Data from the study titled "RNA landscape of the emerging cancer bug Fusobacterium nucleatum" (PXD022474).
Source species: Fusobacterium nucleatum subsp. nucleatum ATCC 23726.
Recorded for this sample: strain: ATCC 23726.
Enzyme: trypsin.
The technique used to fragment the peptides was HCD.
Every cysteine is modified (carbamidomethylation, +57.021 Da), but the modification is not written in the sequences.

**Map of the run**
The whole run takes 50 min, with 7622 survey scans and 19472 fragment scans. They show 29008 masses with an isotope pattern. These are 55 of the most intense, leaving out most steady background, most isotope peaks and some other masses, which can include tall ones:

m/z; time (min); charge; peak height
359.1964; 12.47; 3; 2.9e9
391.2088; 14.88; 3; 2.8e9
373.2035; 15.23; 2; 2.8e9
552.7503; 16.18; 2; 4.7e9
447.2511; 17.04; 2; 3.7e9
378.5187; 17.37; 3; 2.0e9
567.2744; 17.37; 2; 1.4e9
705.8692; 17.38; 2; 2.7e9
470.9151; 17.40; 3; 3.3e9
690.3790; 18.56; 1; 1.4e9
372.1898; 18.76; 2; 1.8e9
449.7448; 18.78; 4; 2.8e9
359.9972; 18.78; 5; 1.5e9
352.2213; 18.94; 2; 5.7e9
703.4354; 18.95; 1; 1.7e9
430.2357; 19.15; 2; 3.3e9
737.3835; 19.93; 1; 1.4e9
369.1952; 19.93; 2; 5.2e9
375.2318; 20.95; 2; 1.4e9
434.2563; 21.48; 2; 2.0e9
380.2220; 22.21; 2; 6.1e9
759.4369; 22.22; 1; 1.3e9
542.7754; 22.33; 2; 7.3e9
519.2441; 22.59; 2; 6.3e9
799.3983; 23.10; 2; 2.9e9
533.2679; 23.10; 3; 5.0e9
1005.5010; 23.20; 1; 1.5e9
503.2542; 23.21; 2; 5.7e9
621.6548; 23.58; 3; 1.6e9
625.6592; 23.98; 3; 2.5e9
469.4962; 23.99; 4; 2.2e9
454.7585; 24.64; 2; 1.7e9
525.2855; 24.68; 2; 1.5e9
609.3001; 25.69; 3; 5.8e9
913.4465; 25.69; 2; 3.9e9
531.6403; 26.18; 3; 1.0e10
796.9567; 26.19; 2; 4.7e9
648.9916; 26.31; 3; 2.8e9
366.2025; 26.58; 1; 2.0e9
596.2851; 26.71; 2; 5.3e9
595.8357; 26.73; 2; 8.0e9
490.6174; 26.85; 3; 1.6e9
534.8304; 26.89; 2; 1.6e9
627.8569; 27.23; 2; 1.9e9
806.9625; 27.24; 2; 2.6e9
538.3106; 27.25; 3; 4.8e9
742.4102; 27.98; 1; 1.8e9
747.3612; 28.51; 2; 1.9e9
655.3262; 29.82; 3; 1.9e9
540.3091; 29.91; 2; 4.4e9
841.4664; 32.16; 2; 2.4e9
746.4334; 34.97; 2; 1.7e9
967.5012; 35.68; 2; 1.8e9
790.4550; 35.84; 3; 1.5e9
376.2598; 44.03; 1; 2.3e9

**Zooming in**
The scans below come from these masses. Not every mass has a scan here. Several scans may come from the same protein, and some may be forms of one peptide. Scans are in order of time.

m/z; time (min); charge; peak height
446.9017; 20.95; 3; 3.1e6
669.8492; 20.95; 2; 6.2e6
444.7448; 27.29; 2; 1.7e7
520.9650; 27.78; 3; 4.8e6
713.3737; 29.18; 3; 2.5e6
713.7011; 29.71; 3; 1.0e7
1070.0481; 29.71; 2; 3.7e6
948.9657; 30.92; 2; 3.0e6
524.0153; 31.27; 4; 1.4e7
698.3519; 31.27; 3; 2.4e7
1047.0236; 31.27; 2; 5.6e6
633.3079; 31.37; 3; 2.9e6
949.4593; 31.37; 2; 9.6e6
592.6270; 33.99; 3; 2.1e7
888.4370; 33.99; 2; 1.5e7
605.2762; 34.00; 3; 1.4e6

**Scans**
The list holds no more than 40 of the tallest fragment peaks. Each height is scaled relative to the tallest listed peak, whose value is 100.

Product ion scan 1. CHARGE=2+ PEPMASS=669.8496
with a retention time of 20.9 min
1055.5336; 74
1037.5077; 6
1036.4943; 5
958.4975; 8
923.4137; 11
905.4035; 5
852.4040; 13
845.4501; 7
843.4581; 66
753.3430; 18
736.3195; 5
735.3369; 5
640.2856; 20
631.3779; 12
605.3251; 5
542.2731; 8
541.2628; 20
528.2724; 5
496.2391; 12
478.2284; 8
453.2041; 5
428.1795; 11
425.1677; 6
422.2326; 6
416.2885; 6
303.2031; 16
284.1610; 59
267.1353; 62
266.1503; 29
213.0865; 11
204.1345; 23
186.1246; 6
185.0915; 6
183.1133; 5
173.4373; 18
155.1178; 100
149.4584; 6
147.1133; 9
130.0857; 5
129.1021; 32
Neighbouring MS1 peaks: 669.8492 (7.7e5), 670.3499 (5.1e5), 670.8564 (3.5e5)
Peak identities: y1 (147.1133); y2 (204.1345); y3 (303.2031); y4 (416.2885); y6 (631.3779); y8 (843.4581); y8 2+ (422.2326); y10 (1055.5336); y10 2+ (528.2724); b2 (284.1610); b4 (496.2391); b8 (923.4137); b9 (1036.4943); y1-H2O (129.1021); y1-NH3 (130.0857); y2-H2O (186.1246); b2-H2O (266.1503); b2-NH3 (267.1353); b4-H2O (478.2284); b8-H2O (905.4035); b8-H2O 2+ (453.2041); internal PD-CO (185.0915); internal PD (213.0865); internal PDPD (425.1677); internal PDSQ (428.1795); internal PDSQI (541.2628)
ID: [+26.0157]-EKPDPDSQIVGK (highly likely, 85%)
From: SH3b domain-containing protein (HMPREF0397_0745, D5RC10)

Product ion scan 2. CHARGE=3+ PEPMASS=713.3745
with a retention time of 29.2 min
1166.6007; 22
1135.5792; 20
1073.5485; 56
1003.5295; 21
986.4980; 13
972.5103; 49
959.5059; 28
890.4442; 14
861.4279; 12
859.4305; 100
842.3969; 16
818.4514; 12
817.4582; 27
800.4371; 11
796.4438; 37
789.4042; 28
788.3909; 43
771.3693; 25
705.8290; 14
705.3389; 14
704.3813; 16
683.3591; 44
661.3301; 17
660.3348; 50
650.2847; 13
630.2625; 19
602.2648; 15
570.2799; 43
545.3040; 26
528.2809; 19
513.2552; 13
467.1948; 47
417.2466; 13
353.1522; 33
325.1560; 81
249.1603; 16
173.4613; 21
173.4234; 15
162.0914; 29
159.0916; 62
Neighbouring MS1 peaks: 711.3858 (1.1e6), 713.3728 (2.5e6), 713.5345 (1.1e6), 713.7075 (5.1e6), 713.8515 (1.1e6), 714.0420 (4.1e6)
Peak identities: y4 (417.2466); y5 (545.3040); y6 (660.3348); y7 (788.3909); y8 (859.4305); y9 (972.5103); y10 (1135.5792); y11 2+ (661.3301); b6 (704.3813); b7 (817.4582); b8 (1003.5295); b9 (1166.6007); b14 2+ (861.4279); y5-NH3 (528.2809); y7-NH3 (771.3693); y8-NH3 (842.3969); b7-NH3 (800.4371); b8-NH3 (986.4980); imm. W (159.0916)
ID: IKYQGNLWYLAQDQNGVK (almost certain, 99%)
From: SH3b domain-containing protein (HMPREF0397_0745, D5RC10)

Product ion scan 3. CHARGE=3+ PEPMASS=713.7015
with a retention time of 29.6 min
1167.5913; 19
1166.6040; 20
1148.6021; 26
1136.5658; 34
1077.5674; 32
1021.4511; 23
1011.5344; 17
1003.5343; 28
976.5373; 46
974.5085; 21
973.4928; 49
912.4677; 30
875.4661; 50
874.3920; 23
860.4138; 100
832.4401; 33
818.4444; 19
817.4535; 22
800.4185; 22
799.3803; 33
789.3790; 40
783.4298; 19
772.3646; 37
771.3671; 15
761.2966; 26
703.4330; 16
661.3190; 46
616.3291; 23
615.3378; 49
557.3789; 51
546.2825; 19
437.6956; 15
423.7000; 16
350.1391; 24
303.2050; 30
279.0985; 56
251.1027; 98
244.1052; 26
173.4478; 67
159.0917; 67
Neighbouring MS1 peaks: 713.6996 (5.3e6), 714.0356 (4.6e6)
Peak identities: y3 (303.2050); y5 (546.2825); y6 (661.3190); y7 (789.3790); y8 (860.4138); y9 (973.4928); y10 (1136.5658); b7 (817.4535); b8 (1003.5343); b9 (1166.6040); y7-H2O (771.3671); b7-NH3 (800.4185); b9-H2O (1148.6021); imm. W (159.0917)
ID: IKYQGNIWYLAQDENGVK (highly likely, 90%)
From: SH3b domain-containing protein (HMPREF0397_0745, D5RC10) (or a close relative)

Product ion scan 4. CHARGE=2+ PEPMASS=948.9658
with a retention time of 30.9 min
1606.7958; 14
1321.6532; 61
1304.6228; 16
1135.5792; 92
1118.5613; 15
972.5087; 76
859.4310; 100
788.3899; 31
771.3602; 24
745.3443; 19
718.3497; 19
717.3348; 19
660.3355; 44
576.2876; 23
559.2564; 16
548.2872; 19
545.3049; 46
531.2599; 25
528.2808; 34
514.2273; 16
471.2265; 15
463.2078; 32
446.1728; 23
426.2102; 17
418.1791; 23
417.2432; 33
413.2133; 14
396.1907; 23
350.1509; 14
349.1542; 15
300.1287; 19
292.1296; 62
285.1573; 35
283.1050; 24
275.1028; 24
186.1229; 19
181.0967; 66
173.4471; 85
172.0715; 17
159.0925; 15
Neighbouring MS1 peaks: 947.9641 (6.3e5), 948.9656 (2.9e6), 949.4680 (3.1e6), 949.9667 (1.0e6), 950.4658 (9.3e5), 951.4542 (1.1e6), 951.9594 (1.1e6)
Against scan 2, this peptide measures about 241.18 Da lighter. The peaks in common include scan 2's y4, y5, y6, y7, y8, y9 and y10. Shifted by that mass: scan 2's b7 to 576.2876 (b5 here).
Peak identities: y4 (417.2432); y5 (545.3049); y6 (660.3355); y7 (788.3899); y8 (859.4310); y9 (972.5087); y10 (1135.5792); y11 (1321.6532); b2 (292.1296); b3 (349.1542); b5 (576.2876); y5-NH3 (528.2808); y7-NH3 (771.3602); y10-NH3 (1118.5613); y11-NH3 (1304.6228); b2-NH3 (275.1028); b4-NH3 (446.1728); b5-NH3 (559.2564); b6-NH3 (745.3443); a5 (548.2872); internal GN (172.0715); internal GNL (285.1573); internal QGN (300.1287); internal WY (350.1509); internal QGNL (413.2133); imm. W (159.0925)
ID: YQGNLWYLAQDQNGVK (almost certain, 99%)
From: SH3b domain-containing protein (HMPREF0397_0745, D5RC10)

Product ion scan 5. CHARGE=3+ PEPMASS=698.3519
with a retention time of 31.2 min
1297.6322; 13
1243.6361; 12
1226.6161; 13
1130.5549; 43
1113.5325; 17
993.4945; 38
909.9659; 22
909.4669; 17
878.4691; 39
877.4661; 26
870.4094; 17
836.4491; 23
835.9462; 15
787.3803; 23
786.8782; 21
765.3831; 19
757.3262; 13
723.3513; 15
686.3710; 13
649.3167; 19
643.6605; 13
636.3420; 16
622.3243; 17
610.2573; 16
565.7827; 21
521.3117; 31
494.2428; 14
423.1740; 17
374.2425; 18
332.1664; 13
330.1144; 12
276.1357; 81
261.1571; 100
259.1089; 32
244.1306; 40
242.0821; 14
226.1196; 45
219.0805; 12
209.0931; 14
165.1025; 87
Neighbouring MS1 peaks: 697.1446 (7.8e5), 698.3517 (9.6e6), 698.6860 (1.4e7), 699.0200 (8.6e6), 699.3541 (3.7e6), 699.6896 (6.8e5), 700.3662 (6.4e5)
Peak identities: y2 (261.1571); y3 (374.2425); y4 (521.3117); y5 (636.3420); y6 (765.3831); y7 (878.4691); y8 (993.4945); y9 (1130.5549); y9 2+ (565.7827); y10 (1243.6361); y10 2+ (622.3243); y11 2+ (686.3710); y14 2+ (835.9462); y15 2+ (909.4669); b2 (276.1357); b3 (423.1740); b13 2+ (786.8782); y2-NH3 (244.1306); y9-NH3 (1113.5325); y10-NH3 (1226.6161); y15-CH4SO 2+ (877.4661); b2-NH3 (259.1089); internal M[+15.9949]A (219.0805); internal M[+15.9949]AL (332.1664); b13 2+ isotope (787.3803); y14 2+ isotope (836.4491); y15 2+ isotope (909.9659)
ID: FQM[+15.9949]ALDKIHDLEDFINK (almost certain, 99%)
From: SH3b domain-containing protein (HMPREF0397_0745, D5RC10)

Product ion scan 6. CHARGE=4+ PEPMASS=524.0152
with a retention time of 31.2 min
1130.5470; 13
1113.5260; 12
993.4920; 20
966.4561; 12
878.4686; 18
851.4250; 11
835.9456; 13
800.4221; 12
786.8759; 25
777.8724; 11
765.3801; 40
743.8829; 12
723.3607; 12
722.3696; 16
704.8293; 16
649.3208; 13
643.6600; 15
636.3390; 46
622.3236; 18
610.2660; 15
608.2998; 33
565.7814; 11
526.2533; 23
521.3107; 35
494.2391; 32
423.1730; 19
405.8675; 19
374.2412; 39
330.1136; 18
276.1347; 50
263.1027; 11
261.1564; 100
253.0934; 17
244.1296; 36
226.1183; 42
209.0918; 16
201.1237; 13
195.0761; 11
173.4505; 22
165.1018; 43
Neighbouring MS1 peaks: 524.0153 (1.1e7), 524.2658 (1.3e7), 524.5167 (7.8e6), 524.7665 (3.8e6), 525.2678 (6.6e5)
The same neutral mass as scan 5, at another charge and at about the same time. Shared peaks include scan 5's y5, y6, y7, y8, y9, y9 2+, y10 2+ and y14 2+.
Peak identities: y2 (261.1564); y3 (374.2412); y4 (521.3107); y5 (636.3390); y6 (765.3801); y7 (878.4686); y8 (993.4920); y9 (1130.5470); y9 2+ (565.7814); y10 2+ (622.3236); y12 2+ (743.8829); y13 2+ (800.4221); y14 2+ (835.9456); b2 (276.1347); b3 (423.1730); b10 2+ (608.2998); b10 3+ (405.8675); b13 2+ (786.8759); y2-NH3 (244.1296); y9-NH3 (1113.5260); b13-H2O 2+ (777.8724); internal HD (253.0934); internal DF (263.1027)
ID: FQM[+15.9949]ALDKIHDLEDFINK (almost certain, 99%)
From: SH3b domain-containing protein (HMPREF0397_0745, D5RC10)

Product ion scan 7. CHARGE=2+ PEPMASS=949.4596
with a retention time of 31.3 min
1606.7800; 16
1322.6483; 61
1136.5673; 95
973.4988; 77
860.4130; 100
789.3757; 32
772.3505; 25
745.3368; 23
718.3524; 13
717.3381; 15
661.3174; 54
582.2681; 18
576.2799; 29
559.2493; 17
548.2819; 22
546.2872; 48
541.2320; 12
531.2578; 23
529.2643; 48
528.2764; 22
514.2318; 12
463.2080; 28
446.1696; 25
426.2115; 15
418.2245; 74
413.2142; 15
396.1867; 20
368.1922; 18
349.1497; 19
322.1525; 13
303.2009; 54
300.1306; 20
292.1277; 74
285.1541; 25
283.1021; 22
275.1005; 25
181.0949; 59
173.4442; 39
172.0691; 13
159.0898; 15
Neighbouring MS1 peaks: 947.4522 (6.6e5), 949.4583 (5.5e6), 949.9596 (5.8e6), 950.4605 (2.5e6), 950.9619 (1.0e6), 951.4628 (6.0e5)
Relative to scan 3, the neutral mass is about 241.18 Da lighter. Shared peaks include that scan's y3, y5, y6, y7, y8, y9 and y10. Moved by the same mass: that scan's b7 to 576.2799 (b5 here).
Peak identities: y3 (303.2009); y5 (546.2872); y6 (661.3174); y7 (789.3757); y8 (860.4130); y9 (973.4988); y10 (1136.5673); y11 (1322.6483); y12 2+ (718.3524); y14 (1606.7800); b2 (292.1277); b3 (349.1497); b5 (576.2799); y5-H2O (528.2764); y5-NH3 (529.2643); y7-NH3 (772.3505); b2-NH3 (275.1005); b4-NH3 (446.1696); b5-NH3 (559.2493); b6-NH3 (745.3368); a5 (548.2819); internal GNI (285.1541); internal QGN (300.1306); internal QGNI (413.2142); imm. W (159.0898)
ID: YQGNIWYLAQDENGVK (almost certain, 99%)
From: SH3b domain-containing protein (HMPREF0397_0745, D5RC10) (or a close relative)

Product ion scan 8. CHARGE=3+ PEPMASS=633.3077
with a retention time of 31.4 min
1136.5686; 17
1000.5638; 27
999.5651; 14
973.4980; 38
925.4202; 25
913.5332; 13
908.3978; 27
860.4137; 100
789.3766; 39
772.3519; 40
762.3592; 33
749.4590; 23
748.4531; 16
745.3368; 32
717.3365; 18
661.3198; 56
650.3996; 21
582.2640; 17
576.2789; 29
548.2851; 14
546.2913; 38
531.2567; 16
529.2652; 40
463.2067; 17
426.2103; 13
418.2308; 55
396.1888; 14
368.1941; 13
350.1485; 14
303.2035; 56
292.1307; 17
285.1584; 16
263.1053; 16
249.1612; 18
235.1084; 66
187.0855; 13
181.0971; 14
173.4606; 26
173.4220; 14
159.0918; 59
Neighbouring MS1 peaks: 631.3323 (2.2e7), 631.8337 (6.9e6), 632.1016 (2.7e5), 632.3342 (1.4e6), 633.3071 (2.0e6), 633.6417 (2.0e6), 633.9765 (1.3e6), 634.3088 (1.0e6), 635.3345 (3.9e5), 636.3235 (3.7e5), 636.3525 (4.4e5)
Same neutral mass as scan 7, in a different charge state and at about the same time. Shared peaks include scan 7's b5, y3, y5, y6, y7, y8, y9 and y10.
Peak identities: y3 (303.2035); y5 (546.2913); y6 (661.3198); y7 (789.3766); y8 (860.4137); y9 (973.4980); y10 (1136.5686); b2 (292.1307); b5 (576.2789); b6 (762.3592); b7 (925.4202); y5-NH3 (529.2652); y7-NH3 (772.3519); b6-NH3 (745.3368); b7-NH3 (908.3978); a5 (548.2851); internal GNI (285.1584); internal WY (350.1485); imm. W (159.0918)
ID: YQGNIWYLAQDENGVK (almost certain, 99%)
From: SH3b domain-containing protein (HMPREF0397_0745, D5RC10) (or a close relative)

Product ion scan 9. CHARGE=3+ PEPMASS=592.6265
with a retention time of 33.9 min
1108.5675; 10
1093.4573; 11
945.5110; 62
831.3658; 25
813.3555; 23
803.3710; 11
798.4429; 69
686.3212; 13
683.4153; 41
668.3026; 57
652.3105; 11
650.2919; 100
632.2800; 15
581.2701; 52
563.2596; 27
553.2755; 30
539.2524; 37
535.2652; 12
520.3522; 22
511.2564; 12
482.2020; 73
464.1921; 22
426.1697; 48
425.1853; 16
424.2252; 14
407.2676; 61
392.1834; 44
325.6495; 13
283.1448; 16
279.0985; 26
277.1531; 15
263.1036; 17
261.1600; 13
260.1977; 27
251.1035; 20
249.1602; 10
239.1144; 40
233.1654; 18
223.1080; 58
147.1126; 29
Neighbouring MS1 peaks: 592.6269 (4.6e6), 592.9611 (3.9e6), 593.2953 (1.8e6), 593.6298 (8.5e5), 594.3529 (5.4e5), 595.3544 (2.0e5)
Peak identities: y1 (147.1126); y2 (260.1977); y3 (407.2676); y4 (520.3522); y5 (683.4153); y6 (798.4429); y7 (945.5110); y8 (1108.5675); b2 (239.1144); b5 (482.2020); b6 (581.2701); b7 (668.3026); b8 (831.3658); b10 (1093.4573); b5-H2O (464.1921); b6-H2O (563.2596); b7-H2O (650.2919); b7-H2O 2+ (325.6495); b8-H2O (813.3555); a6 (553.2755); a8 (803.3710); internal SY-CO (223.1080); internal IF-CO (233.1654); internal YI-CO (249.1602); internal SY (251.1035); internal IF (261.1600); internal FD (263.1036); internal YI (277.1531); internal DY (279.0985); internal DYI (392.1834); internal YIF (424.2252); internal YFD (426.1697); internal FDYI (539.2524)
ID: HTGEGVSYFDYIFIK (almost certain, 99%)
From: SH3b domain-containing protein (HMPREF0397_0745, D5RC10)

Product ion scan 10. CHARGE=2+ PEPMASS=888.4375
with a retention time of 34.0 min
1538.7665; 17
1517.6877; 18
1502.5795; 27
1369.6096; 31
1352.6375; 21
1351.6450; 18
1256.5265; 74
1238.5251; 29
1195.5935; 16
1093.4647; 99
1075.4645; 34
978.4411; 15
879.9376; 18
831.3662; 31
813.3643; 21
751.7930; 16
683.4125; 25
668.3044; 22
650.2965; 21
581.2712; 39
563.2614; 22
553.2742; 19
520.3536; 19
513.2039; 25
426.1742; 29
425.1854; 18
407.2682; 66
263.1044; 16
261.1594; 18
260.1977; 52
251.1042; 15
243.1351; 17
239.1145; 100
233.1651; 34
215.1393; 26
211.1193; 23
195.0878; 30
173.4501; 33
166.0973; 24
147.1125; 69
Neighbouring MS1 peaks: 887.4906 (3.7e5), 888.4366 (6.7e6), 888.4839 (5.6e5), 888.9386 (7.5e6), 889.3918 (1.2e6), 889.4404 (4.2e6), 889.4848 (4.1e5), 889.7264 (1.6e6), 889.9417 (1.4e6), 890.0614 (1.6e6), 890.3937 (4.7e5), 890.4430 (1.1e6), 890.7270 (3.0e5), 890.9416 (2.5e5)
Same neutral mass as scan 9, at another charge and at about the same time. Shared peaks include scan 9's b7, b8, b10, y1, y2, y3, y4 and y5.
Peak identities: y1 (147.1125); y2 (260.1977); y3 (407.2682); y4 (520.3536); y5 (683.4125); y9 (1195.5935); b2 (239.1145); b4 (425.1854); b6 (581.2712); b7 (668.3044); b8 (831.3662); b9 (978.4411); b10 (1093.4647); b11 (1256.5265); b12 (1369.6096); b6-H2O (563.2614); b7-H2O (650.2965); b8-H2O (813.3643); b10-H2O (1075.4645); b11-H2O (1238.5251); a2 (211.1193); a6 (553.2742); p-NH3 2+ (879.9376); internal IF-CO (233.1651); internal SY (251.1042); internal IF (261.1594); internal FD (263.1044); internal SYFD (513.2039)
ID: HTGEGVSYFDYIFIK (almost certain, 99%)
From: SH3b domain-containing protein (HMPREF0397_0745, D5RC10)

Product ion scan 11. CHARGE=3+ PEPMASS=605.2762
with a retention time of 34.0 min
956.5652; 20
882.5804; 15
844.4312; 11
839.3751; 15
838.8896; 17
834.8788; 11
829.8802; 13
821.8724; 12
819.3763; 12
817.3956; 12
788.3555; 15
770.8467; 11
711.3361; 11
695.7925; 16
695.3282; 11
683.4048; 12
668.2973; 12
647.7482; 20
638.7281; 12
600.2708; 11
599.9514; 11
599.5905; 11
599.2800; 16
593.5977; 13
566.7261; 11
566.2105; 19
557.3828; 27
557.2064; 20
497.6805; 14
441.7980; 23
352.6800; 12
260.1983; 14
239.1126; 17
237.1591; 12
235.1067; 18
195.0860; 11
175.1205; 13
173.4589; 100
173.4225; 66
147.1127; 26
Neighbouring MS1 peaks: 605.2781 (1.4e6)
Relative to scan 10, the neutral mass is about 37.95 Da heavier. Recurring here: that scan's b2, b7, y1, y2 and y5.
Peak identities: y1 (147.1127); y2 (260.1983); y5 (683.4048); y11 2+ (695.3282); y13 2+ (788.3555); y14 2+ (838.8896); b2 (239.1126); b7 (668.2973); b10 2+ (566.2105); b11 2+ (647.7482); y6-NH3 (819.3763); y14-H2O 2+ (829.8802); b10-H2O 2+ (557.2064); b11-H2O 2+ (638.7281); p-H2O 3+ (599.2800); p-NH3 3+ (599.5905)
ID: HTGEGVSYFDYIFIK with a calcium ion in place of two protons (+37.947 Da); the site is not settled (highly likely, 90%)
From: SH3b domain-containing protein (HMPREF0397_0745, D5RC10)

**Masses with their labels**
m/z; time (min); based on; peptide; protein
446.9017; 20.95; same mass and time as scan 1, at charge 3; [+26.0157]-EKPDPDSQIVGK; SH3b domain-containing protein (D5RC10)
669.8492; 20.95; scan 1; [+26.0157]-EKPDPDSQIVGK; SH3b domain-containing protein (D5RC10)
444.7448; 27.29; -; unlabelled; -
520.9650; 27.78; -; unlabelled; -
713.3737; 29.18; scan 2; IKYQGNLWYLAQDQNGVK; SH3b domain-containing protein (D5RC10)
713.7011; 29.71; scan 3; IKYQGNIWYLAQDENGVK; SH3b domain-containing protein (D5RC10) (or a close relative)
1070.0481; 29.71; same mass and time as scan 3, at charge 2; IKYQGNIWYLAQDENGVK; SH3b domain-containing protein (D5RC10) (or a close relative)
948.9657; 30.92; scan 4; YQGNLWYLAQDQNGVK; SH3b domain-containing protein (D5RC10)
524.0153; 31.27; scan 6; FQM[+15.9949]ALDKIHDLEDFINK; SH3b domain-containing protein (D5RC10)
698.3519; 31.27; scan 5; FQM[+15.9949]ALDKIHDLEDFINK; SH3b domain-containing protein (D5RC10)
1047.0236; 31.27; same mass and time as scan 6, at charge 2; FQM[+15.9949]ALDKIHDLEDFINK; SH3b domain-containing protein (D5RC10)
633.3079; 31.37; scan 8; YQGNIWYLAQDENGVK; SH3b domain-containing protein (D5RC10) (or a close relative)
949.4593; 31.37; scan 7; YQGNIWYLAQDENGVK; SH3b domain-containing protein (D5RC10) (or a close relative)
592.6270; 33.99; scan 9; HTGEGVSYFDYIFIK; SH3b domain-containing protein (D5RC10)
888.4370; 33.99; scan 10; HTGEGVSYFDYIFIK; SH3b domain-containing protein (D5RC10)
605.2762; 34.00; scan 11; HTGEGVSYFDYIFIK, carrying a calcium ion in place of two protons (+37.947 Da) at an undetermined site; SH3b domain-containing protein (D5RC10)

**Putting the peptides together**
- Scans 1, 2, 3, 4, 5, 6, 7, 8, 9, 10 and 11: 7 peptides of SH3b domain-containing protein (HMPREF0397_0745, D5RC10). These scans cover residues 58-72, 80-91, 104-121 and 136-152 of its 400 residues. 2 of the peptides could also come from a close relative.